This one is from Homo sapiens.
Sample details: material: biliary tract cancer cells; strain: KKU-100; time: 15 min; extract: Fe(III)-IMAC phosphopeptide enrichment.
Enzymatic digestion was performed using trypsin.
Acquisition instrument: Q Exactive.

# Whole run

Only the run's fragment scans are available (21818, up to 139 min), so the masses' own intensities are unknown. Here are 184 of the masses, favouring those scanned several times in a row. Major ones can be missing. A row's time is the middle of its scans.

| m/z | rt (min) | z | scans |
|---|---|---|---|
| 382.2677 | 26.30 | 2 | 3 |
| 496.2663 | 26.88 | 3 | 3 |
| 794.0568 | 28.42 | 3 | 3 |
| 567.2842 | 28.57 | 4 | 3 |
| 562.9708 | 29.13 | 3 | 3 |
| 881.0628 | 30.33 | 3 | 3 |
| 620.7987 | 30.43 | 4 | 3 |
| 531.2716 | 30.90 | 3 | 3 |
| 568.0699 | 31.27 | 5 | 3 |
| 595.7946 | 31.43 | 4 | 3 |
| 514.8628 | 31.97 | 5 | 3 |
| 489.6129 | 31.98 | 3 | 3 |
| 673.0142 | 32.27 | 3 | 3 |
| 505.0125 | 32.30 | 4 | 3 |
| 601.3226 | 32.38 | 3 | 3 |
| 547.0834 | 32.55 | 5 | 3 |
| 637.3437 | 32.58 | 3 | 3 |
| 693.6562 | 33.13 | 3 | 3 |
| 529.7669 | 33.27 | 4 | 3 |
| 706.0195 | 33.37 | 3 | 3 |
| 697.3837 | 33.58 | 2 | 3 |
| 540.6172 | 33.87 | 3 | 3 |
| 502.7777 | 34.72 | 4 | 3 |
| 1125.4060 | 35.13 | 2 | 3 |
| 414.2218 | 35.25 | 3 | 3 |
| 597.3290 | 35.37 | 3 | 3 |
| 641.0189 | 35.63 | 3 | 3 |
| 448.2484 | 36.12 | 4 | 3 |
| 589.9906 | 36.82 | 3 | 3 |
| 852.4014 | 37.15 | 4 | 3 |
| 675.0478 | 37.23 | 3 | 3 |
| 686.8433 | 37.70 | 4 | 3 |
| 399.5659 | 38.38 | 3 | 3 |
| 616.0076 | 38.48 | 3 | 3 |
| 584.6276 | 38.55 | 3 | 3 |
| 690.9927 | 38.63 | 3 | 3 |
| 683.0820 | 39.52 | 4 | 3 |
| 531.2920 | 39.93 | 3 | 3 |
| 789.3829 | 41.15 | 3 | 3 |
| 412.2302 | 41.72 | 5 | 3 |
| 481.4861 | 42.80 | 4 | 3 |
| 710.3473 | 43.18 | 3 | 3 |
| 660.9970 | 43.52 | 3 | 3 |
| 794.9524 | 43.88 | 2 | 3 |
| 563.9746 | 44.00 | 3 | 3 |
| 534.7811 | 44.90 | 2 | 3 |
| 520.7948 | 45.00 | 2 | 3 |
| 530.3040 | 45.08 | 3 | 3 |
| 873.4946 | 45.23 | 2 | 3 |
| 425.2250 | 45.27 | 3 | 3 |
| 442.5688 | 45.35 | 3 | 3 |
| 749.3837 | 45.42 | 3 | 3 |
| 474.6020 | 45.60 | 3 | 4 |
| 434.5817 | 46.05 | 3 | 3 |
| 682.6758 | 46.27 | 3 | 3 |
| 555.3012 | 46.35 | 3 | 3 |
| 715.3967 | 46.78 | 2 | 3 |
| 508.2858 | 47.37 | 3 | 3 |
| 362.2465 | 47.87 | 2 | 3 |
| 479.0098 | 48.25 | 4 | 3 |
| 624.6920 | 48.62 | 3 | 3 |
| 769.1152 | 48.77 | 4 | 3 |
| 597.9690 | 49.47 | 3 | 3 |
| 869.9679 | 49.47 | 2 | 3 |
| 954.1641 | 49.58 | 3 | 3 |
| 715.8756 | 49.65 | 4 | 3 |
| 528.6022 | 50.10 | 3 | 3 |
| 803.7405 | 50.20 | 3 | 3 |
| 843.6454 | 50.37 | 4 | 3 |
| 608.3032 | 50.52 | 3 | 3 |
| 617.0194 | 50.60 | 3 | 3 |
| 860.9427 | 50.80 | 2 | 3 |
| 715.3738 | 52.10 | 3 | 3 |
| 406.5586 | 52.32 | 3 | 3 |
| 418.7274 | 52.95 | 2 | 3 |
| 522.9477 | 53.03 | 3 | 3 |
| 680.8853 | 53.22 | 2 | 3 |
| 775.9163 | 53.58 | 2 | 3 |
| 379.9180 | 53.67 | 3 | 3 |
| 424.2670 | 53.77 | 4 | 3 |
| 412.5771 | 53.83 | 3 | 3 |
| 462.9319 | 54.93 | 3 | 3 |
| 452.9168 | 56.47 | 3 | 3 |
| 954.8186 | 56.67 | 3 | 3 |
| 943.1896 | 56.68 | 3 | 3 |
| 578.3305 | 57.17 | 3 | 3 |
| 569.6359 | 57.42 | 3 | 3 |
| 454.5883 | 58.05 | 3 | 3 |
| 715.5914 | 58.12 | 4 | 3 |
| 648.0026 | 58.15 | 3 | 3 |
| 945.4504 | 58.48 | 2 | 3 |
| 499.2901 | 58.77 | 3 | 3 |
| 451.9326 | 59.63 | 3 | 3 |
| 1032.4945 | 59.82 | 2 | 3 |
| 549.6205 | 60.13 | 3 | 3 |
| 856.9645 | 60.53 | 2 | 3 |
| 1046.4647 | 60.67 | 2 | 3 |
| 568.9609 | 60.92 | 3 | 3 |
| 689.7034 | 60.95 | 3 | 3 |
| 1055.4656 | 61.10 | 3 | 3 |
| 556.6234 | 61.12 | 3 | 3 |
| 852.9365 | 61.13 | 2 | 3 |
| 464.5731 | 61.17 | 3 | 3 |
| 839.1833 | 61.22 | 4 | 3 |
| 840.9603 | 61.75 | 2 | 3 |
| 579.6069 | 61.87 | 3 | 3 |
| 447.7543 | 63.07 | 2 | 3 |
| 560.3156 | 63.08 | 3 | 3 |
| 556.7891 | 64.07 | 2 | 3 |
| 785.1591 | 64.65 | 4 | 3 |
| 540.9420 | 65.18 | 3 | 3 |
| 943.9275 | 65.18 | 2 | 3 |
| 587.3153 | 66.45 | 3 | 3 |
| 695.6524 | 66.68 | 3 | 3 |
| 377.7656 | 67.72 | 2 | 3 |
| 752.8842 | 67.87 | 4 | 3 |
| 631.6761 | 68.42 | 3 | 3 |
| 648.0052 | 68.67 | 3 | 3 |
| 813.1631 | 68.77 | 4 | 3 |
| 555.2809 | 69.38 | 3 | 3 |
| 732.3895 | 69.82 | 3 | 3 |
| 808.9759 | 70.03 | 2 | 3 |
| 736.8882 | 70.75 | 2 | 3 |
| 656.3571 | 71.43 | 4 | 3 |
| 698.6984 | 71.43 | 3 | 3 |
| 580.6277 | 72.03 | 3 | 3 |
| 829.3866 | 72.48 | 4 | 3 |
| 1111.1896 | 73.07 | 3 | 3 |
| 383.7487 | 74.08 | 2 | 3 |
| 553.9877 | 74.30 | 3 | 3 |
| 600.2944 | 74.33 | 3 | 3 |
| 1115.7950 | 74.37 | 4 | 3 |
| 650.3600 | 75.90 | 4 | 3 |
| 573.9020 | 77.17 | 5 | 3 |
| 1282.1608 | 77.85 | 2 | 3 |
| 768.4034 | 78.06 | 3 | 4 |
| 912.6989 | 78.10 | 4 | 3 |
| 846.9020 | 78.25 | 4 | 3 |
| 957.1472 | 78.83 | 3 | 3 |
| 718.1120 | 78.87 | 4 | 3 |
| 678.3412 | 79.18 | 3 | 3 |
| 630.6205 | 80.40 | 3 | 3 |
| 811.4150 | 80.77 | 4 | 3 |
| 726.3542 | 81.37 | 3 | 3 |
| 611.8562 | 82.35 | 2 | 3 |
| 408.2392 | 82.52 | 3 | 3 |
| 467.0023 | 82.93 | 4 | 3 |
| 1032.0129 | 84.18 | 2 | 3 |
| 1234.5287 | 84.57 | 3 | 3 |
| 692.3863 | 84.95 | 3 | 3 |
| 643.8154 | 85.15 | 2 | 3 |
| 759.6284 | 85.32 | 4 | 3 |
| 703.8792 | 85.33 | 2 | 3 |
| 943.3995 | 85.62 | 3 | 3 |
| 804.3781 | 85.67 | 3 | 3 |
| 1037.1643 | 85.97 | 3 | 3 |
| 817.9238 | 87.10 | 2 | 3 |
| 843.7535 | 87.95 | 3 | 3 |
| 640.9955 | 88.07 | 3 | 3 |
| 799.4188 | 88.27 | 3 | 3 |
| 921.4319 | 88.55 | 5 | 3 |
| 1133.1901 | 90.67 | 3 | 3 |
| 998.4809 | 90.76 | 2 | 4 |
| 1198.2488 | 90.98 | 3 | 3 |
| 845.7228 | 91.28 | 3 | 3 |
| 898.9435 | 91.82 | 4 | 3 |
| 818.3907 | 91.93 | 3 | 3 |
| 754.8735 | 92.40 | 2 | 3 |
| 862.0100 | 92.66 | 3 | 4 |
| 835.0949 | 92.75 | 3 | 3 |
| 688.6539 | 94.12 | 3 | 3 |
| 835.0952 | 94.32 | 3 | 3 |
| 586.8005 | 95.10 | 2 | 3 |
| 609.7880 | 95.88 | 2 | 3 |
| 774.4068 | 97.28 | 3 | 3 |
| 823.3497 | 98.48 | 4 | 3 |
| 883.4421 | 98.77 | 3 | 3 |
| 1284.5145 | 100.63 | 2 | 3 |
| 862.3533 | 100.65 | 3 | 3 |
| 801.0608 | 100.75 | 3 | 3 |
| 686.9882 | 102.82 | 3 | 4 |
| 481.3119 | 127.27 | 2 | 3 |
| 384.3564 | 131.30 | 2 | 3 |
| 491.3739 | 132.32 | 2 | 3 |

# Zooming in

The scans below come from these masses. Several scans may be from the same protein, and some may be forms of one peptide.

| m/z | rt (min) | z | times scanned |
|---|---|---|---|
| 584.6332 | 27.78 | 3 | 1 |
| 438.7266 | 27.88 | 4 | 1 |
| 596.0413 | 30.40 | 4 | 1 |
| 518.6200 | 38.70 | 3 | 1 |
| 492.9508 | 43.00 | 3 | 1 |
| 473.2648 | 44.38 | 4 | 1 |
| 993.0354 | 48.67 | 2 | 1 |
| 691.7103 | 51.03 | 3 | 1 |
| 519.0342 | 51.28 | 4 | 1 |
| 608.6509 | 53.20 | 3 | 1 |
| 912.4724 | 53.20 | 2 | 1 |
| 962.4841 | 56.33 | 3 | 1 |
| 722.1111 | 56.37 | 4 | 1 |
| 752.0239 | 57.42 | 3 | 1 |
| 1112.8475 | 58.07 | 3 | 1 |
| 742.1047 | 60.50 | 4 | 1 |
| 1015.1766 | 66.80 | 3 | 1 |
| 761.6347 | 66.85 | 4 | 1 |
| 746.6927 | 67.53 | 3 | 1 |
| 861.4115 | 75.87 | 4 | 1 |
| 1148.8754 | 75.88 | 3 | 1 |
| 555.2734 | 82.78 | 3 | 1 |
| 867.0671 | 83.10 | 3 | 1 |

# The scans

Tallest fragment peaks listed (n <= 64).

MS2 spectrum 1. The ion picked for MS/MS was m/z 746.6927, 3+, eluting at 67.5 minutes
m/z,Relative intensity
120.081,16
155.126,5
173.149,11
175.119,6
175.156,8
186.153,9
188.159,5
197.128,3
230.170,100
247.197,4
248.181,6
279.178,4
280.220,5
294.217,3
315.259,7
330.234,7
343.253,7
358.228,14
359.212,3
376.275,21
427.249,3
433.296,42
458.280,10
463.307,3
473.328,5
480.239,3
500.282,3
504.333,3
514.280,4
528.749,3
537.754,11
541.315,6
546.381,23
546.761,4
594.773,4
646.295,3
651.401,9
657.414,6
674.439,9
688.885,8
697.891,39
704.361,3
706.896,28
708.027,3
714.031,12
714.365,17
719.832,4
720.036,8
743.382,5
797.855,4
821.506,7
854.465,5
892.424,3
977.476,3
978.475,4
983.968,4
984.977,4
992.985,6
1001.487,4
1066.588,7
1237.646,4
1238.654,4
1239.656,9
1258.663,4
Leading candidate: [TMT6plex]-QS[Phospho]SSSRDDNMFQIGK[TMT6plex] - 55%; or [TMT6plex]-QSS[Phospho]SSRDDNMFQIGK[TMT6plex] - 25%; or [TMT6plex]-QSSSS[Phospho]RDDNMFQIGK[TMT6plex] - 10%; or [TMT6plex]-QSSS[Phospho]SRDDNMFQIGK[TMT6plex] - 10%
From: Activated RNA polymerase II transcriptional coactivator p15 (SUB1, P53999)
Assignments for the leading candidate: intact tag (230.17), y2 (433.30), y3 (546.38), y1 (376.28), prec-H3PO4(3+) iso1 (714.37), immonium F (120.08), b1 (358.23), prec-H3PO4(3+) (714.03), b8-H3PO4(2+) (537.75), y4 (674.44), a1 (330.23), y5 (821.51), y7 (1066.59), y4-NH3 (657.41), b3-H3PO4 (514.28), b9-H3PO4(2+) (594.77), b12-H3PO4(2+) (797.86), b2-H3PO4 (427.25), b7-H3PO4(2+) (480.24)

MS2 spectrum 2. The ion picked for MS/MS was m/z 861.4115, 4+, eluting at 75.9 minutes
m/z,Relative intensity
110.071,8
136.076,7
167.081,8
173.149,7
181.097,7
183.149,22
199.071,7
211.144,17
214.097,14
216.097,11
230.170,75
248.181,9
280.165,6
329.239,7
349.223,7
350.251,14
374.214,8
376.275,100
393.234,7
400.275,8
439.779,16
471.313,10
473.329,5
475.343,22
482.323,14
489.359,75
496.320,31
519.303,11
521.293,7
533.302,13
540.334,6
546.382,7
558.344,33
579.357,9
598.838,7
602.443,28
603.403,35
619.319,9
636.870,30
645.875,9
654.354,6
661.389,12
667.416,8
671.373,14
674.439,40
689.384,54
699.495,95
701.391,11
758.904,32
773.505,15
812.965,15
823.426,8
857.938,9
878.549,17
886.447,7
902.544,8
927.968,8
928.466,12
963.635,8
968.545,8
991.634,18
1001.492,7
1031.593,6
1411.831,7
Leading candidate: [TMT6plex]-YQK[TMT6plex]LPS[Phospho]DEDES[Phospho]GTEESDNTPLLK[TMT6plex] - 25%; or [TMT6plex]-YQK[TMT6plex]LPS[Phospho]DEDESGTEES[Phospho]DNTPLLK[TMT6plex] - 25%; or [TMT6plex]-YQK[TMT6plex]LPS[Phospho]DEDESGT[Phospho]EESDNTPLLK[TMT6plex] - 25%; or [TMT6plex]-YQK[TMT6plex]LPS[Phospho]DEDESGTEESDNT[Phospho]PLLK[TMT6plex] - 25%
From: Kinase D-interacting substrate of 220 kDa (KIDINS220, Q9ULH0)
Assignments for the leading candidate: y1 (376.28), y4 (699.50), y2 (489.36), intact tag (230.17), b9-H3PO4(2+) (758.90), b4(2+) (496.32), b7-H3PO4(2+) (636.87), y3 (602.44), LP-CO internal (183.15), b4 (991.63), b3 (878.55), LP internal (211.14), b3(2+) (439.78), y4(2+) (350.25), b8-H3PO4(2+) (701.39), NT internal (216.10), b6-H3PO4(2+) (579.36), a4 (963.64), b10-H3PO4(2+) (823.43), immonium Y (136.08), b1 (393.23), b2 (521.29)

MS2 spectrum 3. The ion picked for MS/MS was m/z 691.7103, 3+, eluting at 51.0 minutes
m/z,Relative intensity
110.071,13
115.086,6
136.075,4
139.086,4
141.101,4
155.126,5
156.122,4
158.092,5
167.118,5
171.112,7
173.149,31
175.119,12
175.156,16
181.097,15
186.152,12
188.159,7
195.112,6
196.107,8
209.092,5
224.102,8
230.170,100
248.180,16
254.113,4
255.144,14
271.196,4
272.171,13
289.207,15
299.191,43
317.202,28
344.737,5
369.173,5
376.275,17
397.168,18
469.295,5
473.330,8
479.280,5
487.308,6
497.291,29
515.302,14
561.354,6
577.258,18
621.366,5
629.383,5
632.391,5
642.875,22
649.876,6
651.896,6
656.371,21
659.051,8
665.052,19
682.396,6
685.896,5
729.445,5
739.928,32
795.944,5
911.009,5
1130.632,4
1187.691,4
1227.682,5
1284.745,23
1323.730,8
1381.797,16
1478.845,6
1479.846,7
Leading candidate: [TMT6plex]-S[Phospho]PTPPPSSK[TMT6plex]PSSIPR - 95%
From: Transcription factor SPT20 homolog (SUPT20H, Q8NEM7)
Assignments: intact tag (230.17), y12(2+) (739.93), b3-H3PO4 (497.29), y10 (1284.75), y10(2+) (642.88), y6 (656.37), b1 (397.17), b3-H2O (577.26), y11 (1381.80), y2-NH3 (255.14), y2 (272.17), y1 (175.12), prec-H3PO4(3+) (659.05), y12 iso1 (1479.85), y11-H2O(2+) (682.40), y12 (1478.85), PSSK[TMT6plex] internal (629.38), a1 (369.17), b12-H3PO4(2+) (795.94), y1-NH3 (158.09), y9 (1187.69)

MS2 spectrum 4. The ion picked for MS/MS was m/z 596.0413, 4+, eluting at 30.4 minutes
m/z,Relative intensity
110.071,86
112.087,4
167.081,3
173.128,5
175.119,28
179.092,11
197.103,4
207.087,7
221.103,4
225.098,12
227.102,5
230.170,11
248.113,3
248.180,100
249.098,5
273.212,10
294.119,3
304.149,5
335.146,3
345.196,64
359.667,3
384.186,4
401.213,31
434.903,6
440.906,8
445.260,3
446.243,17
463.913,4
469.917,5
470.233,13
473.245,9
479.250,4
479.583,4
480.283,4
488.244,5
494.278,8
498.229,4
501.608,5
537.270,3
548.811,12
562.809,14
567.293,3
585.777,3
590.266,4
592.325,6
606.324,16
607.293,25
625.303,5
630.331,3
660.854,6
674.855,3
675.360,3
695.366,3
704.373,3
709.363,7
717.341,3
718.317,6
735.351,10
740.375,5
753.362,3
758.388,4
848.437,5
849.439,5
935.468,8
Leading candidate: no reliable match

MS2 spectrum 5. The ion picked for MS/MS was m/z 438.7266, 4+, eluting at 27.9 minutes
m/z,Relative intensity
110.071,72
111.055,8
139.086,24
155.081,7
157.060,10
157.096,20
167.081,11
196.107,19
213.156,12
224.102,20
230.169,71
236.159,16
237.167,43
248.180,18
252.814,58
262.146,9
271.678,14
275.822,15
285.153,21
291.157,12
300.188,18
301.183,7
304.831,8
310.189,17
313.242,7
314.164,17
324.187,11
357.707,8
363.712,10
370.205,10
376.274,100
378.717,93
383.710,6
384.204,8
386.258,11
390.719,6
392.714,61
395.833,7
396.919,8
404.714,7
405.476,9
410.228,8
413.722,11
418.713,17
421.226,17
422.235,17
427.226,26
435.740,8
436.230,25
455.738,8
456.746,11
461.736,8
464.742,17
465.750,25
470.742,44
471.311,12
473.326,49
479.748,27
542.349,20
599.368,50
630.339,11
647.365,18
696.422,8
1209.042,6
Leading candidate: [TMT6plex]-RSSSHSSPGS[Phospho]PK[TMT6plex] - 98%
From: Zinc finger CCHC domain-containing protein 8 (ZCCHC8, Q6NZY4)
Assignments: y1 (376.27), immonium H (110.07), intact tag (230.17), b5(2+) (392.71), y4-H3PO4 (599.37), y2 (473.33), b7-H2O(2+) (470.74), y2(2+) (237.17), b7(2+) (479.75), b6-H2O(2+) (427.23), b6(2+) (436.23), y3-H3PO4 (542.35), y4-H3PO4(2+) (300.19), b4 (647.37), y3-H3PO4(2+) (271.68), b6(3+) (291.16), b4-NH3 (630.34), b4(2+) (324.19), b5(3+) (262.15), b5-NH3(2+) (384.20), y5-H3PO4 (696.42), PG internal (155.08), b5-H2O(2+) (383.71)

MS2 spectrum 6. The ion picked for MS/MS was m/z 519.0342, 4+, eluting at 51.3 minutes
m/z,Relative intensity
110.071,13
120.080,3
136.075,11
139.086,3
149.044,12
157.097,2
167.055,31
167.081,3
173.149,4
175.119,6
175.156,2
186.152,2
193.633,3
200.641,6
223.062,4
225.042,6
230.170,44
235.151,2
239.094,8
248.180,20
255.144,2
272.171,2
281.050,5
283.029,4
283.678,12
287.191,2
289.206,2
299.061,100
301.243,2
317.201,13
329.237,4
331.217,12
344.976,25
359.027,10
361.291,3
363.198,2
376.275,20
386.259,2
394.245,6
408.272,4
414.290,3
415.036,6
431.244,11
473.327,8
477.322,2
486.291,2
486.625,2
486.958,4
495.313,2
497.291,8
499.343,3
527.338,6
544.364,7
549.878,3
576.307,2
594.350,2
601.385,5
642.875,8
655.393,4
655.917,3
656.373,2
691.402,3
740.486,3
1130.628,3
The same neutral mass as scan 3, in a different charge state and at about the same time. A modification may sit on another residue here, which would move the fragments between the two sites. Shared peaks include that scan's y1, y2, y6 and y10(2+).
Leading candidate: [TMT6plex]-SPT[Phospho]PPPSSK[TMT6plex]PSSIPR - 90%
From: Transcription factor SPT20 homolog (SUPT20H, Q8NEM7)
Assignments: intact tag (230.17), b1 (317.20), b3-H3PO4 (497.29), y10(2+) (642.88), y1 (175.12), y11(2+) (691.40), a1 (289.21), y9(2+) (594.35), y2-NH3 (255.14), y6 (656.37), y2 (272.17), a2 (386.26)

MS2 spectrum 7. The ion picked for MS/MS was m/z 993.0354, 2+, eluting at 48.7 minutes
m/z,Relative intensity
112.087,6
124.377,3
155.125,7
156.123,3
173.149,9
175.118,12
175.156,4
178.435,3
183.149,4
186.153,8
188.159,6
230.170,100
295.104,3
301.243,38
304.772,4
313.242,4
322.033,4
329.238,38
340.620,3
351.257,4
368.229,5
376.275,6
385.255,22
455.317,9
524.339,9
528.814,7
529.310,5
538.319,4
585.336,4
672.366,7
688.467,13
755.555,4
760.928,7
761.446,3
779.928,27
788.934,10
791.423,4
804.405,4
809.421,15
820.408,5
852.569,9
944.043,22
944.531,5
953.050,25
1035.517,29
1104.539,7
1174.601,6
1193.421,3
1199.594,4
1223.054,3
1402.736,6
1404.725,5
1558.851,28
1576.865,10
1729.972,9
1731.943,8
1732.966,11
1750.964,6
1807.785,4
Leading candidate: [TMT6plex]-VPK[TMT6plex]S[Phospho]PEHSAEPIR - 99%
From: Kinase D-interacting substrate of 220 kDa (KIDINS220, Q9ULH0)
Assignments: intact tag (230.17), b1 (329.24), a1 (301.24), y9 (1035.52), y12-H3PO4 (1558.85), y12-H3PO4(2+) (779.93), y3 (385.26), prec-H3PO4(2+) (944.04), y7 (809.42), y1 (175.12), b4-H3PO4 (852.57), PK[TMT6plex] internal (455.32), y10-H3PO4 (1104.54), y6 (672.37), immonium R-NH3 (112.09), y12-NH3(2+) (820.41), y3-NH3 (368.23), a3 (755.56), y5 (585.34)

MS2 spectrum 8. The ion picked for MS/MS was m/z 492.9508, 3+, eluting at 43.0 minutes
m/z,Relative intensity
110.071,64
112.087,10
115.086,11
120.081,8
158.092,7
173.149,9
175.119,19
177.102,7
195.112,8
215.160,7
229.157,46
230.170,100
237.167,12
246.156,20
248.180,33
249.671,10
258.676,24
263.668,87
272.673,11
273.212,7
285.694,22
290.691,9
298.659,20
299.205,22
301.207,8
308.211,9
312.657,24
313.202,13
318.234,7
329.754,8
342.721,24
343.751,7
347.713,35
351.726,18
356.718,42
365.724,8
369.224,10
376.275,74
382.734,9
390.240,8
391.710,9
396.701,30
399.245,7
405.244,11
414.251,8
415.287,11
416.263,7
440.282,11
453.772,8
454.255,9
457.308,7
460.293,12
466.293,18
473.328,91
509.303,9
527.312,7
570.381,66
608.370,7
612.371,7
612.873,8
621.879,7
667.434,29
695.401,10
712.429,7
Leading candidate: [TMT6plex]-ARS[Phospho]VSPPPK[TMT6plex] - 85%; or [TMT6plex]-ARSVS[Phospho]PPPK[TMT6plex] - 15%
From: Serine/arginine-rich splicing factor 6 (SRSF6, Q13247)
Assignments for the leading candidate: intact tag (230.17), y2 (473.33), b3-H3PO4(2+) (263.67), y1 (376.28), y3 (570.38), b2(2+) (229.16), b5-H3PO4(2+) (356.72), b5-H2O(2+) (396.70), y4 (667.43), b3(2+) (312.66), y3(2+) (285.69), b4-H3PO4(2+) (313.20), prec-H3PO4(3+) (460.29), y2(2+) (237.17), b6-H3PO4(2+) (405.24), b2-NH3 (440.28), immonium R-NH3 (112.09), y5-NH3(2+) (369.22), b1 (301.21), b7-H3PO4(2+) (453.77), PP internal (195.11), b5-H3PO4 (712.43), a1 (273.21), b2 (457.31)

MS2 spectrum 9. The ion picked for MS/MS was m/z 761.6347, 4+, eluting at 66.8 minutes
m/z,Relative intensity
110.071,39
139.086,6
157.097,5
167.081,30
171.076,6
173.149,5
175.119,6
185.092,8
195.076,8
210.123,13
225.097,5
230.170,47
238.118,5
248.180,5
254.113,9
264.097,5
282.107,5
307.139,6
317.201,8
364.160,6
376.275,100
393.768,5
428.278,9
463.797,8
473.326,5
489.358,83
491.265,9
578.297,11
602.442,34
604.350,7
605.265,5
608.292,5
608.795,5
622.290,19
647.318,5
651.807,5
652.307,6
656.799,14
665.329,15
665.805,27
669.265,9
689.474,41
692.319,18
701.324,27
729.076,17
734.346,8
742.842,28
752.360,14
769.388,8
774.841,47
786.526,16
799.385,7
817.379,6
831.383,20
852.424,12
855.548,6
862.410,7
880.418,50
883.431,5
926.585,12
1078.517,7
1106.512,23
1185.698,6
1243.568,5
Leading candidate: [TMT6plex]-SSSSSSQPEHSAM[Oxidation]LVSTAAS[Phospho]PSLIK[TMT6plex] - 99%
From: Lamina-associated polypeptide 2, isoform alpha (TMPO, P42166)
Assignments: y1 (376.28), y2 (489.36), b7 (880.42), intact tag (230.17), b13(2+) (774.84), y4 (689.47), immonium H (110.07), y3 (602.44), PS-H2O internal (167.08), b11(2+) (665.81), b12(2+) (701.32), b9 (1106.51), b14(2+) (831.38), b10(2+) (622.29), b12-H2O(2+) (692.32), y5 (786.53), b5 (665.33), b11-H2O(2+) (656.80), b6 (752.36), y7-H3PO4 (926.59), a7 (852.42), b4 (578.30), b3 (491.27), y6-H3PO4(2+) (428.28), PEHSAM[Oxidation] internal (669.27), b6-H2O (734.35), PS internal (185.09), b1 (317.20), y7-H3PO4(2+) (463.80), a9 (1078.52), b7-H2O (862.41), PEH internal (364.16), y6-H3PO4 (855.55), y10-H3PO4 (1185.70), b5-H2O (647.32), y5(2+) (393.77), PS-CO internal (157.10), b10 (1243.57), HS internal (225.10)

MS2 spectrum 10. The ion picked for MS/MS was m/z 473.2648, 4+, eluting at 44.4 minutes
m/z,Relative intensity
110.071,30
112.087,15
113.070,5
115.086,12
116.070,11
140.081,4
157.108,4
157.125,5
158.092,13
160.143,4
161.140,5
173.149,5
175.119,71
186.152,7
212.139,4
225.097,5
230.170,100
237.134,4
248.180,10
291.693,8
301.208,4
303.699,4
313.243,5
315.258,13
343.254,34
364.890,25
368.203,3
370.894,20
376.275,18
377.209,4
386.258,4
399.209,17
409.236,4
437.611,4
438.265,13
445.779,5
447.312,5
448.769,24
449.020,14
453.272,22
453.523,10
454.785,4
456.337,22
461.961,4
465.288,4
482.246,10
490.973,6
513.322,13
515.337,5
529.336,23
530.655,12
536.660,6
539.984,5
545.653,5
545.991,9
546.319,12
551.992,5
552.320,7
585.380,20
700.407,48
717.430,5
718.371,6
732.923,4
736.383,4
Leading candidate: [TMT6plex]-LIEDK[TMT6plex]PRT[Phospho]SHR - 80%; or [TMT6plex]-LIEDK[TMT6plex]PRTS[Phospho]HR - 20%
From: Serine/arginine-rich splicing factor 6 (SRSF6, Q13247)
Assignments for the leading candidate: intact tag (230.17), y1 (175.12), b4 (700.41), b1 (343.25), immonium H (110.07), prec-H3PO4(4+) (448.77), b5(2+) (529.34), b2 (456.34), b3 (585.38), y3 (399.21), immonium R-NH3 (112.09), prec-H3PO4(4+) iso1 (449.02), y1-NH3 (158.09), a1 (315.26), y4-H3PO4 (482.25), SH internal (225.10), b7(3+) (437.61), y1-H2O (157.11), y6-H3PO4(2+) (368.20)

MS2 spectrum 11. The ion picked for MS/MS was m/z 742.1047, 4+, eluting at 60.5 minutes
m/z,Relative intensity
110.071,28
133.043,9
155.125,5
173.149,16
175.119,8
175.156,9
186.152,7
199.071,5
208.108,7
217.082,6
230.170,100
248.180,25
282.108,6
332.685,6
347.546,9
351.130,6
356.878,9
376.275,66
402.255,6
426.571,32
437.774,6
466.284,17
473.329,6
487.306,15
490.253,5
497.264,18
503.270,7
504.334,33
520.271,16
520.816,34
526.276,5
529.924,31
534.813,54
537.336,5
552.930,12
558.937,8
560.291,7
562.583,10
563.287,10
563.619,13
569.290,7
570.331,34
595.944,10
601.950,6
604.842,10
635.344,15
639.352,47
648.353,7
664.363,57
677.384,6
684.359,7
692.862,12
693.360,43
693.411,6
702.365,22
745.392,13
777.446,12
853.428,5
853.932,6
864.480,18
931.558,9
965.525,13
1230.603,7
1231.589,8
Leading candidate: [TMT6plex]-K[TMT6plex]SEAGHAS[Phospho]S[Phospho]PDSEVTSLC[Carbamidomethyl]QK[TMT6plex] - 40%; or [TMT6plex]-K[TMT6plex]SEAGHAS[Phospho]SPDS[Phospho]EVTSLC[Carbamidomethyl]QK[TMT6plex] - 35%; or [TMT6plex]-K[TMT6plex]SEAGHASS[Phospho]PDS[Phospho]EVTSLC[Carbamidomethyl]QK[TMT6plex] - 20%
From: Zinc finger CCHC domain-containing protein 8 (ZCCHC8, Q6NZY4)
Assignments for the leading candidate: intact tag (230.17), y1 (376.28), y3 (664.36), b6(2+) (534.81), b7(2+) (570.33), y2 (504.33), immonium H (110.07), y5 (864.48), b5(2+) (466.28), y2-NH3 (487.31), y6 (965.53), y4 (777.45), b8-H3PO4(2+) (604.84), b11(3+) (562.58), b5 (931.56), immonium C(cam) (133.04), b6(3+) (356.88), b4(2+) (437.77), b3(2+) (402.26), y3(2+) (332.69)

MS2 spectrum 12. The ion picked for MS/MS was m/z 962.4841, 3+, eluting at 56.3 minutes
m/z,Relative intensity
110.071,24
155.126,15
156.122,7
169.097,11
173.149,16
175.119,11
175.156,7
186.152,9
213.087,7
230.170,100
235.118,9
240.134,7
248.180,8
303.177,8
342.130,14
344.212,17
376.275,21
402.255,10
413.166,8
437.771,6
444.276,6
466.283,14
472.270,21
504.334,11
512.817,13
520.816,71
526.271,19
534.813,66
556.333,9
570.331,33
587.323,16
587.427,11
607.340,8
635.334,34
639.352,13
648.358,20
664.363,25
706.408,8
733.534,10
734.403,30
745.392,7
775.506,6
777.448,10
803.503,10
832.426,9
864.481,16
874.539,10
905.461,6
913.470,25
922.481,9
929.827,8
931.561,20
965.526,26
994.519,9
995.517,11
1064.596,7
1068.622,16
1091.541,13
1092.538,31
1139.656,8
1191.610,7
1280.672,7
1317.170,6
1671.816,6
Leading candidate: [TMT6plex]-K[TMT6plex]SEAGHASS[Phospho]PDSEVTSLC[Carbamidomethyl]QK[TMT6plex] - 90%; or [TMT6plex]-K[TMT6plex]SEAGHAS[Phospho]SPDSEVTSLC[Carbamidomethyl]QK[TMT6plex] - 10%
From: Zinc finger CCHC domain-containing protein 8 (ZCCHC8, Q6NZY4)
Assignments for the leading candidate: intact tag (230.17), b6(2+) (534.81), b7(2+) (570.33), y6 (965.53), y3 (664.36), immonium H (110.07), y1 (376.28), b5 (931.56), b9-H3PO4(2+) (648.36), y5 (864.48), b6 (1068.62), b5(2+) (466.28), y2 (504.33), b1 (587.43), b3 (803.50), y4 (777.45), b4 (874.54), b3(2+) (402.26), prec-H3PO4(3+) (929.83), b7 (1139.66), y9 (1280.67), y7 (1064.60), a3 (775.51), b4(2+) (437.77)

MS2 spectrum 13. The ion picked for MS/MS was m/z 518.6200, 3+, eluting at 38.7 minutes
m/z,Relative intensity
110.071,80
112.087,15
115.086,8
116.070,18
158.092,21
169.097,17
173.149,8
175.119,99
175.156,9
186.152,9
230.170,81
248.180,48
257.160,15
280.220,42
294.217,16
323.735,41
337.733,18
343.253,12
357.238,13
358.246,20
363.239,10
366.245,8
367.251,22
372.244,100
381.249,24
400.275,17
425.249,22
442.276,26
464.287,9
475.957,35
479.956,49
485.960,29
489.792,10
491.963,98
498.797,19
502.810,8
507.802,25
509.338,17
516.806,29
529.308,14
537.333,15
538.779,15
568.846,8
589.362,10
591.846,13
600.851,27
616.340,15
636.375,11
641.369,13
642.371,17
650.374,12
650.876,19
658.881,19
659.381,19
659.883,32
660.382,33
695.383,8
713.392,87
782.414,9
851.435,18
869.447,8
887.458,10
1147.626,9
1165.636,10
Leading candidate: [TMT6plex]-K[TMT6plex]SS[Phospho]PSSPAVR - 99%
From: Trafficking protein particle complex subunit 14 (TRAPPC14, Q8WVR3)
Assignments: b3-H3PO4(2+) (372.24), y1 (175.12), y7 (713.39), intact tag (230.17), prec-H3PO4(3+) (485.96), y4 (442.28), b6-H3PO4(2+) (507.80), y4-NH3 (425.25), y1-NH3 (158.09), b2(2+) (337.73), b1(2+) (294.22), y6 (616.34), y2-NH3 (257.16), immonium R-NH3 (112.09), y5 (529.31), b8-H3PO4(2+) (591.85), b5-H3PO4(2+) (464.29), y8-H3PO4 (782.41), y9-H3PO4 (869.45), y7-H2O (695.38)

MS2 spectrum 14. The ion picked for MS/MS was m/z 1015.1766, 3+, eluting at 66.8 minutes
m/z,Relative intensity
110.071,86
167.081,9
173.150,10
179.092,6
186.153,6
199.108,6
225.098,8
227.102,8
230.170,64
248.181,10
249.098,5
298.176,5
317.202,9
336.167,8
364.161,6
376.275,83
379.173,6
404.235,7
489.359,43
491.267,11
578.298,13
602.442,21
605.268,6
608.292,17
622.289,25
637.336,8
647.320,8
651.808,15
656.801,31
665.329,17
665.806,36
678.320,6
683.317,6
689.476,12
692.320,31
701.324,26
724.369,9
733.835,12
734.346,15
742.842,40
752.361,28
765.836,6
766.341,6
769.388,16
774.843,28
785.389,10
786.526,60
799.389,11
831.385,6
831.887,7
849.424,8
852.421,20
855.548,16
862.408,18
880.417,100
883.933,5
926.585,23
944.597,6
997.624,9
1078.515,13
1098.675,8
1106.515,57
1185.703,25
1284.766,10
Same neutral mass as scan 9, in a different charge state and at about the same time. Shared peaks include scan 9's b12(2+), b13(2+), b14(2+), y1, y2, y3, y4 and y5.
Leading candidate: [TMT6plex]-SSSSSSQPEHSAM[Oxidation]LVSTAAS[Phospho]PSLIK[TMT6plex] - 98%
From: Lamina-associated polypeptide 2, isoform alpha (TMPO, P42166)
Assignments: b7 (880.42), immonium H (110.07), y1 (376.28), intact tag (230.17), y5 (786.53), b9 (1106.52), y2 (489.36), b11(2+) (665.81), b11-H2O(2+) (656.80), b12-H2O(2+) (692.32), b6 (752.36), b13(2+) (774.84), b12(2+) (701.32), y10-H3PO4 (1185.70), b10(2+) (622.29), y7-H3PO4 (926.59), y3 (602.44), a7 (852.42), b7-H2O (862.41), b5 (665.33), y6-H3PO4 (855.55), b6-H2O (734.35), b4 (578.30), a9 (1078.52), y4 (689.48), b3 (491.27), y11-H3PO4 (1284.77), b1 (317.20), a6 (724.37), y8-H3PO4 (997.62), PE internal (227.10), a5 (637.34), HS internal (225.10), y9-H3PO4 (1098.68), b5-H2O (647.32), b2 (404.24), b14(2+) iso1 (831.89), PE-CO internal (199.11), b13-H2O(2+) iso1 (766.34), b13-H2O(2+) (765.84), b14(2+) (831.39), PEH internal (364.16), PSL internal (298.18)

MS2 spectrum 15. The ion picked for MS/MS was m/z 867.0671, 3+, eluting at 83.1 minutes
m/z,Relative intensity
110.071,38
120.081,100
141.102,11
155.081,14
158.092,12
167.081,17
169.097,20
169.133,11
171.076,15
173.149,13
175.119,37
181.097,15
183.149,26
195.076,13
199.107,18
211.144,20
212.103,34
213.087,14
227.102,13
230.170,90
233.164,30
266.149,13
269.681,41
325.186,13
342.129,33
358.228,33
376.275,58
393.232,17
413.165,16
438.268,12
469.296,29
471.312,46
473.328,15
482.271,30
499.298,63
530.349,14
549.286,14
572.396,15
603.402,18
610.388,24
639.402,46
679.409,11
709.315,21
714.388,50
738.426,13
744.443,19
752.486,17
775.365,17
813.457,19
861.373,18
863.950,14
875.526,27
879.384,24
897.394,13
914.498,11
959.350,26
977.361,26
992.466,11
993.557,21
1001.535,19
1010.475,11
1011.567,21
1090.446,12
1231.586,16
Leading candidate: [TMT6plex]-YSS[Phospho]C[Carbamidomethyl]STIFLDDSTVSQPNLR - 45%; or [TMT6plex]-YS[Phospho]SC[Carbamidomethyl]STIFLDDSTVSQPNLR - 40%; or [TMT6plex]-YSSC[Carbamidomethyl]S[Phospho]TIFLDDSTVSQPNLR - 10%
From: Cyclin-Y-like protein 1 (CCNYL1, Q8N7R7)
Assignments for the leading candidate: immonium F (120.08), intact tag (230.17), y4 (499.30), y6 (714.39), y1 (175.12), y4-NH3 (482.27), b6-H2O (977.36), b4-H3PO4 (709.32), y7 (813.46), y9 (1001.54), b1 (393.23), y11 (1231.59), b3-H3PO4 (549.29), b6-H3PO4 (897.39), PNL internal (325.19), b7-H2O (1090.45), y1-NH3 (158.09), y8 (914.50), b7-H3PO4 (1010.48)

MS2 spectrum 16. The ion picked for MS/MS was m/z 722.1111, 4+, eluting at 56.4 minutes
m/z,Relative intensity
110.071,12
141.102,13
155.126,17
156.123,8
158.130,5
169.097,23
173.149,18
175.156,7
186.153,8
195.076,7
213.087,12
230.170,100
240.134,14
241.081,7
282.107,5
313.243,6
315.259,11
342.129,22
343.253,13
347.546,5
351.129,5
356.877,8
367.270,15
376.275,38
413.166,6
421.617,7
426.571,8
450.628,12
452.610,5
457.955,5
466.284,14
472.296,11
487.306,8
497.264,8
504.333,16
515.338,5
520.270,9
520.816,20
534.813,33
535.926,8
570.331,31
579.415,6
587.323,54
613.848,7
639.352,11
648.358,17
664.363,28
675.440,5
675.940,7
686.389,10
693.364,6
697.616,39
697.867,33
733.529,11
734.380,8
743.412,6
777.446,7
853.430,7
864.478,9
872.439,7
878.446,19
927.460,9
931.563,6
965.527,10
Same neutral mass as scan 12, at another charge and at about the same time. Recurring here: that scan's b6(2+), b7(2+), y1, y2, y3, y4, y5 and y6.
Leading candidate: [TMT6plex]-K[TMT6plex]SEAGHASS[Phospho]PDSEVTSLC[Carbamidomethyl]QK[TMT6plex] - 95%
From: Zinc finger CCHC domain-containing protein 8 (ZCCHC8, Q6NZY4)
Assignments: intact tag (230.17), prec-H3PO4(4+) (697.62), y1 (376.28), prec-H3PO4(4+) iso1 (697.87), b6(2+) (534.81), b7(2+) (570.33), y3 (664.36), b9-H3PO4(2+) (648.36), y2 (504.33), b5(2+) (466.28), immonium H (110.07), y6 (965.53), y5 (864.48), b6(3+) (356.88), y2-NH3 (487.31), b11(3+) (535.93), y4 (777.45), b8(2+) (613.85), b5 (931.56)

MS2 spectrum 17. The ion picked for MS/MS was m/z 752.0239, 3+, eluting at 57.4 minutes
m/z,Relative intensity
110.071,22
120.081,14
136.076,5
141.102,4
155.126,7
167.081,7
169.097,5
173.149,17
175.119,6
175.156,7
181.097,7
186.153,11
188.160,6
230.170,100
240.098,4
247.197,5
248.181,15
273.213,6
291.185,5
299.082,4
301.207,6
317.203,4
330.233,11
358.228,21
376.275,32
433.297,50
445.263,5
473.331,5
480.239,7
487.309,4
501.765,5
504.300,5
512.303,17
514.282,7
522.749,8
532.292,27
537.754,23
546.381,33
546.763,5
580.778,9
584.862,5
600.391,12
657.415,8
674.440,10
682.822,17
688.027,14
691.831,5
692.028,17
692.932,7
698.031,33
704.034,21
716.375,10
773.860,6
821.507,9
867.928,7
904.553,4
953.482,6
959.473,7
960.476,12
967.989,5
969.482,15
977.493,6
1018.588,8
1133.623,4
Leading candidate: [TMT6plex]-QSSS[Phospho]SRDDNM[Oxidation]FQIGK[TMT6plex] - 50%; or [TMT6plex]-QSSSS[Phospho]RDDNM[Oxidation]FQIGK[TMT6plex] - 45%; or [TMT6plex]-QSS[Phospho]SSRDDNM[Oxidation]FQIGK[TMT6plex] - 5%
From: Activated RNA polymerase II transcriptional coactivator p15 (SUB1, P53999)
Assignments for the leading candidate: intact tag (230.17), y2 (433.30), y3 (546.38), y1 (376.28), b3 (532.29), b8-H3PO4(2+) (537.75), b1 (358.23), immonium F (120.08), a1 (330.23), y4 (674.44), y5 (821.51), y7-CH4SO (1018.59), y4-NH3 (657.42), b7-H3PO4 (959.47), b7-H3PO4(2+) (480.24), b3-H2O (514.28), a3 (504.30), b2 (445.26)

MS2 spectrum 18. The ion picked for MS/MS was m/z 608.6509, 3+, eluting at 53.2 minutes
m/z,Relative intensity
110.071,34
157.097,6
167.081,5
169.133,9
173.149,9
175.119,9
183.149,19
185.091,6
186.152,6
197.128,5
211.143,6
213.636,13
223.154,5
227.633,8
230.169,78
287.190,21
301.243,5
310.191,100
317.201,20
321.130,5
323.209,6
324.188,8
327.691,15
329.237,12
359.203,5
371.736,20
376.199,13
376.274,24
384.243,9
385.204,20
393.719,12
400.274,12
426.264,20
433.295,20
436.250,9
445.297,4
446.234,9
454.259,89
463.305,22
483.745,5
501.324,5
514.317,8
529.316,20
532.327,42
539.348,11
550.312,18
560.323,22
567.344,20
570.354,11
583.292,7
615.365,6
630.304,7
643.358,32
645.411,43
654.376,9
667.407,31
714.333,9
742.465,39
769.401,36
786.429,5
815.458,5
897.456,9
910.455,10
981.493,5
Leading candidate: [TMT6plex]-SHISDQSPLS[Phospho]SK[TMT6plex] - 95%; or [TMT6plex]-SHISDQSPLSS[Phospho]K[TMT6plex] - 5%
From: Lamina-associated polypeptide 2, isoform alpha (TMPO, P42166)
Assignments for the leading candidate: b2 (454.26), intact tag (230.17), y4-H3PO4 (645.41), y3-H3PO4 (532.33), y5-H3PO4 (742.47), b5 (769.40), immonium H (110.07), y1 (376.27), y2 (463.31), b3 (567.34), a2 (426.26), b1 (317.20), b5(2+) (385.20), y5-H3PO4(2+) (371.74), PL-CO internal (183.15), b4(2+) (327.69), b5-H2O(2+) (376.20), a3 (539.35), b6 (897.46), b4 (654.38), b2-H2O (436.25), b2(2+) (227.63), y3 (630.30), y4-H3PO4(2+) (323.21), SP-CO internal (157.10), PL internal (211.14), SP internal (185.09), SP-H2O internal (167.08), b7-H2O(2+) (483.75), y2-H2O(2+) (223.15), y2-H2O (445.30)

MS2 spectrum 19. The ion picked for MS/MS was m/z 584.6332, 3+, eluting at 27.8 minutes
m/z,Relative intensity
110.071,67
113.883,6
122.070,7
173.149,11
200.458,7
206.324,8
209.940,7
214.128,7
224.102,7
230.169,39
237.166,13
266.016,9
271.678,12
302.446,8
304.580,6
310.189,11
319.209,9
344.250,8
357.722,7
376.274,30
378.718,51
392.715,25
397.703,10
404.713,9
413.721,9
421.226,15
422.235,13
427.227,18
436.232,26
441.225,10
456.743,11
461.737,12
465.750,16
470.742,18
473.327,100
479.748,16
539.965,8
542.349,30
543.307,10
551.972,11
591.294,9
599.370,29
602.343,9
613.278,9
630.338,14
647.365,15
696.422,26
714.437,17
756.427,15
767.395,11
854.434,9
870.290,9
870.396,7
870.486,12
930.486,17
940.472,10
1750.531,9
Same neutral mass as scan 5, in a different charge state and at about the same time. Shared peaks include that scan's b4, b5(2+), b6(2+), b7(2+), y1, y2 and y2(2+).
Leading candidate: [TMT6plex]-RSSSHSSPGS[Phospho]PK[TMT6plex] - 95%
From: Zinc finger CCHC domain-containing protein 8 (ZCCHC8, Q6NZY4)
Assignments: y2 (473.33), immonium H (110.07), intact tag (230.17), y1 (376.27), y3-H3PO4 (542.35), y4-H3PO4 (599.37), y5-H3PO4 (696.42), b6(2+) (436.23), b5(2+) (392.72), b7-H2O(2+) (470.74), b6-H2O(2+) (427.23), b7(2+) (479.75), b4 (647.37), b4-NH3 (630.34), y2(2+) (237.17), y3-H3PO4(2+) (271.68), y7-H3PO4 (870.49), prec-H3PO4(3+) (551.97), b5-NH3 (767.40), b7-H2O (940.47), b3-NH3 (543.31), y5(2+) (397.70), b10-H3PO4(2+) (591.29), b6-NH3 (854.43)

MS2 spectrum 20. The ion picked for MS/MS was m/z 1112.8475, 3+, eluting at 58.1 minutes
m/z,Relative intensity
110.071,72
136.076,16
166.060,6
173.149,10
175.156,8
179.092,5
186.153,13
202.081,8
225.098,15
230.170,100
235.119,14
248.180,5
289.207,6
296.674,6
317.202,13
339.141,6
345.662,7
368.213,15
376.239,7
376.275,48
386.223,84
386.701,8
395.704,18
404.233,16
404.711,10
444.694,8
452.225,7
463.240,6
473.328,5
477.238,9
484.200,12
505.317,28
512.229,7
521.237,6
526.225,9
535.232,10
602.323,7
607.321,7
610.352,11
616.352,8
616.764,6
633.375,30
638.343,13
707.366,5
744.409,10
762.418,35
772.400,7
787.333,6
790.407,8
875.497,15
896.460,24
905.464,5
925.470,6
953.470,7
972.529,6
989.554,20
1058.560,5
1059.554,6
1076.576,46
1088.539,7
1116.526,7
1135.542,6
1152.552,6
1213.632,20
Leading candidate: [TMT6plex]-SSPHS[Phospho]TYYMGQSSSGGSIHSNLEQEK[TMT6plex] - 65%; or [TMT6plex]-SSPHST[Phospho]YYMGQSSSGGSIHSNLEQEK[TMT6plex] - 15%; or [TMT6plex]-SSPHSTYYMGQSSSGGS[Phospho]IHSNLEQEK[TMT6plex] - 10%
From: Kinase D-interacting substrate of 220 kDa (KIDINS220, Q9ULH0)
Assignments for the leading candidate: intact tag (230.17), b2-H2O (386.22), immonium H (110.07), y1 (376.28), y7 (1076.58), y4 (762.42), y3 (633.38), y2 (505.32), y8 (1213.63), b2 (404.23), immonium Y (136.08), y5 (875.50), HS internal (225.10), PH internal (235.12), b4 (638.34), b1 (317.20), a4 (610.35), b7(2+) (535.23), b6-H3PO4(2+) (404.71), y4-H2O (744.41), b7-H2O(2+) (526.23), b6-H2O(2+) (444.69), SN internal (202.08), y3-NH3 (616.35), y8(2+) (607.32), a2 (376.24), IHSN internal (452.23), b8(2+) (616.76), a1 (289.21), HSN internal (339.14), y7-NH3 (1059.55), b5-H2O (787.33), y7-H2O (1058.56)

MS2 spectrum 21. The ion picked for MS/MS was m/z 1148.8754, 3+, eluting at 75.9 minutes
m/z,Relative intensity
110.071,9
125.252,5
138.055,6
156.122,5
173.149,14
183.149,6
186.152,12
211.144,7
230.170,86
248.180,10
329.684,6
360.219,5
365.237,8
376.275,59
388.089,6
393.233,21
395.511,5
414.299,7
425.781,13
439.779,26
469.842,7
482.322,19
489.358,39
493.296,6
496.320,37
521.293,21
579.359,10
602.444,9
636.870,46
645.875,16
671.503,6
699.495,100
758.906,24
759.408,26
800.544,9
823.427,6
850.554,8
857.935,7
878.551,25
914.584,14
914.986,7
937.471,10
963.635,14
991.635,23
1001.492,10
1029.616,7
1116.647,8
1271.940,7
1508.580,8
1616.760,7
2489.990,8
Leading candidate: [TMT6plex]-YQK[TMT6plex]LPS[Phospho]DEDES[Phospho]GTEESDNTPLLK[TMT6plex] with an M+2 precursor - 50%; or [TMT6plex]-YQK[TMT6plex]LPS[Phospho]DEDESGT[Phospho]EESDNTPLLK[TMT6plex] with an M+2 precursor - 45%
From: Kinase D-interacting substrate of 220 kDa (KIDINS220, Q9ULH0)
Assignments for the leading candidate: y4 (699.50), intact tag (230.17), y1 (376.28), b7-H3PO4(2+) (636.87), y2 (489.36), b4(2+) (496.32), b3(2+) (439.78), b9-H3PO4(2+) iso1 (759.41), b3 (878.55), b9-H3PO4(2+) (758.91), b4 (991.64), b1 (393.23), b2 (521.29), a4 (963.64), y6 (914.58), b6-H3PO4(2+) (579.36), y5 (800.54), y3 (602.44), y8 (1116.65), a1 (365.24), a3 (850.55), y7 (1029.62), LP internal (211.14), b10-H3PO4(2+) (823.43), LP-CO internal (183.15), a2 (493.30)

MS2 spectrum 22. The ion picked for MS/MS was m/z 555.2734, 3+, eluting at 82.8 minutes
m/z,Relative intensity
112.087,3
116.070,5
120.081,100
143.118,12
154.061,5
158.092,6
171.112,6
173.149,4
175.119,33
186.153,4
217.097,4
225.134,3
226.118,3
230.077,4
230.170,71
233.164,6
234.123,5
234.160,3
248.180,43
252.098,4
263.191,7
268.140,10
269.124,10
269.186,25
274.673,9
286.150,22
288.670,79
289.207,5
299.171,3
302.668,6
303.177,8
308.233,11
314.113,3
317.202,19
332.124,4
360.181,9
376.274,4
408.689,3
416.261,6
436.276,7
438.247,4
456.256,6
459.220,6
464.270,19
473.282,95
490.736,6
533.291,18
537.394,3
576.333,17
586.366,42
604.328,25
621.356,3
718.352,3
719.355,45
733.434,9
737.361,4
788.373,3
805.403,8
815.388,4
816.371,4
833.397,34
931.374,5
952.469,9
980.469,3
Leading candidate: [TMT6plex]-SFS[Phospho]ADNFIGIQR - 99%
From: Cyclin-Y-like protein 1 (CCNYL1, Q8N7R7)
Assignments: immonium F (120.08), y4 (473.28), intact tag (230.17), b5-H3PO4 (719.36), y5 (586.37), b6-H3PO4 (833.40), y1 (175.12), b4-H3PO4 (604.33), y2-NH3 (286.15), b1 (317.20), b2 (464.27), b3-H3PO4 (533.29), IG-CO internal (143.12), y6 (733.43), y2 (303.18), a2 (436.28), y3 (416.26), IG internal (171.11), y4-NH3 (456.26), y1-NH3 (158.09), a1 (289.21), b6 (931.37), DN internal (230.08), immonium R-NH3 (112.09), GIQ internal (299.17), b7-H3PO4 (980.47)

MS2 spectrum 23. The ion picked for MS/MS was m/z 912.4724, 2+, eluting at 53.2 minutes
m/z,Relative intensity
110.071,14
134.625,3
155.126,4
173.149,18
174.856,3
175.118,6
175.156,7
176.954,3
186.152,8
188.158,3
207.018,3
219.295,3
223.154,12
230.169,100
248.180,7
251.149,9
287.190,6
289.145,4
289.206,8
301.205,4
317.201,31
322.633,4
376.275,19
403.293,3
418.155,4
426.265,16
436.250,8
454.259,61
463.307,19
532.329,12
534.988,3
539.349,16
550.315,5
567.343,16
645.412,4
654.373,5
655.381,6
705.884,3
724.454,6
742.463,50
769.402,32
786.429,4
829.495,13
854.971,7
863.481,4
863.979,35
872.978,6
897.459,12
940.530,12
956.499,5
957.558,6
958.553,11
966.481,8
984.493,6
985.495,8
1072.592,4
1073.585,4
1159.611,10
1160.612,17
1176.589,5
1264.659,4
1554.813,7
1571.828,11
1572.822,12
Same neutral mass as scan 18, at another charge and at about the same time. Shared peaks include that scan's b1, b2, b3, b4, b5, b6, y1 and y2.
Leading candidate: [TMT6plex]-SHISDQSPLS[Phospho]SK[TMT6plex] - 98%
From: Lamina-associated polypeptide 2, isoform alpha (TMPO, P42166)
Assignments: intact tag (230.17), b2 (454.26), y5-H3PO4 (742.46), b5 (769.40), b1 (317.20), y1 (376.28), y2 (463.31), b3 (567.34), a3 (539.35), a2 (426.27), immonium H (110.07), y6-H3PO4 (829.50), y3-H3PO4 (532.33), b6 (897.46), HI-CO internal (223.15), y9-H3PO4 (1159.61), HI internal (251.15), b7-H2O (966.48), b2-H2O (436.25), a1 (289.21), b7 (984.49), y7-H3PO4 (957.56), a7 (956.50), b4 (654.37), y4-H3PO4 (645.41), prec-H3PO4(2+) (863.48), SDQS internal (418.16)

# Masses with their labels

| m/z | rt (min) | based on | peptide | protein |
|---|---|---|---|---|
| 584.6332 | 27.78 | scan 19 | [TMT6plex]-RSSSHSSPGS[Phospho]PK[TMT6plex] | ZCCHC8 |
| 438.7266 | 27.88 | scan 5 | [TMT6plex]-RSSSHSSPGS[Phospho]PK[TMT6plex] | ZCCHC8 |
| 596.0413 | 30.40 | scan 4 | unassigned | - |
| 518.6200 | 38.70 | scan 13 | [TMT6plex]-K[TMT6plex]SS[Phospho]PSSPAVR | TRAPPC14 |
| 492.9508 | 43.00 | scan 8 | [TMT6plex]-ARS[Phospho]VSPPPK[TMT6plex] (site uncertain) | SRSF6 |
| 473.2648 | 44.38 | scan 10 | [TMT6plex]-LIEDK[TMT6plex]PRT[Phospho]SHR (site uncertain) | SRSF6 |
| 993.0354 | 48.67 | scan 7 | [TMT6plex]-VPK[TMT6plex]S[Phospho]PEHSAEPIR | KIDINS220 |
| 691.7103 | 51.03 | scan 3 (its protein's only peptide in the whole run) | [TMT6plex]-S[Phospho]PTPPPSSK[TMT6plex]PSSIPR | SUPT20H (rests on one peptide) |
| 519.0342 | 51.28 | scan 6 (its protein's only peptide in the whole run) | [TMT6plex]-SPT[Phospho]PPPSSK[TMT6plex]PSSIPR | SUPT20H (rests on one peptide) |
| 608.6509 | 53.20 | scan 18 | [TMT6plex]-SHISDQSPLS[Phospho]SK[TMT6plex] (site uncertain) | TMPO |
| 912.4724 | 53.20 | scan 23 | [TMT6plex]-SHISDQSPLS[Phospho]SK[TMT6plex] | TMPO |
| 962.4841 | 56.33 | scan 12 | [TMT6plex]-K[TMT6plex]SEAGHASS[Phospho]PDSEVTSLC[Carbamidomethyl]QK[TMT6plex] (site uncertain) | ZCCHC8 |
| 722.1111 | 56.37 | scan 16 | [TMT6plex]-K[TMT6plex]SEAGHASS[Phospho]PDSEVTSLC[Carbamidomethyl]QK[TMT6plex] | ZCCHC8 |
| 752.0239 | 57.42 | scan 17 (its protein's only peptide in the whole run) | [TMT6plex]-QSSS[Phospho]SRDDNM[Oxidation]FQIGK[TMT6plex] (site uncertain) | SUB1 (rests on one peptide) |
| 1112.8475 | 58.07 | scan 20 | [TMT6plex]-SSPHS[Phospho]TYYMGQSSSGGSIHSNLEQEK[TMT6plex] (site uncertain) | KIDINS220 |
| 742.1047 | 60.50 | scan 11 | [TMT6plex]-K[TMT6plex]SEAGHAS[Phospho]S[Phospho]PDSEVTSLC[Carbamidomethyl]QK[TMT6plex] (site uncertain) | ZCCHC8 |
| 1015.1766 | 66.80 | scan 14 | [TMT6plex]-SSSSSSQPEHSAM[Oxidation]LVSTAAS[Phospho]PSLIK[TMT6plex] | TMPO |
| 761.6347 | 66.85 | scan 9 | [TMT6plex]-SSSSSSQPEHSAM[Oxidation]LVSTAAS[Phospho]PSLIK[TMT6plex] | TMPO |
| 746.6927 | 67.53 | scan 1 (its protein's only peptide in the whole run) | [TMT6plex]-QS[Phospho]SSSRDDNMFQIGK[TMT6plex] (site uncertain) | SUB1 (rests on one peptide) |
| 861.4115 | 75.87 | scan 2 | [TMT6plex]-YQK[TMT6plex]LPS[Phospho]DEDES[Phospho]GTEESDNTPLLK[TMT6plex] (site uncertain) | KIDINS220 |
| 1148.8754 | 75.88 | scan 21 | [TMT6plex]-YQK[TMT6plex]LPS[Phospho]DEDES[Phospho]GTEESDNTPLLK[TMT6plex] with an M+2 precursor (site uncertain) | KIDINS220 |
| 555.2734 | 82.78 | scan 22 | [TMT6plex]-SFS[Phospho]ADNFIGIQR | CCNYL1 |
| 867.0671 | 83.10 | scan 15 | [TMT6plex]-YSS[Phospho]C[Carbamidomethyl]STIFLDDSTVSQPNLR (site uncertain) | CCNYL1 |

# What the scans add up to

- Scans 2, 7, 20 and 21: 3 peptides of Kinase D-interacting substrate of 220 kDa (KIDINS220, Q9ULH0). These scans cover residues 1410-1435, 1516-1538 and 1552-1564 of its 1771 residues.
- Scans 5, 11, 12, 16 and 19: 2 peptides of Zinc finger CCHC domain-containing protein 8 (ZCCHC8, Q6NZY4). These scans cover residues 418-429 and 590-609 of its 707 residues.
- Scans 8 and 10: 2 peptides of Serine/arginine-rich splicing factor 6 (SRSF6, Q13247). These scans cover residues 178-188 and 312-320 of its 344 residues.
- Scans 9, 14, 18 and 23: 2 peptides of Lamina-associated polypeptide 2, isoform alpha (TMPO, P42166). These scans cover residues 291-315 and 345-356 of its 694 residues.
- Scans 15 and 22: 2 peptides of Cyclin-Y-like protein 1 (CCNYL1, Q8N7R7). These scans cover residues 120-139 and 342-353 of its 359 residues.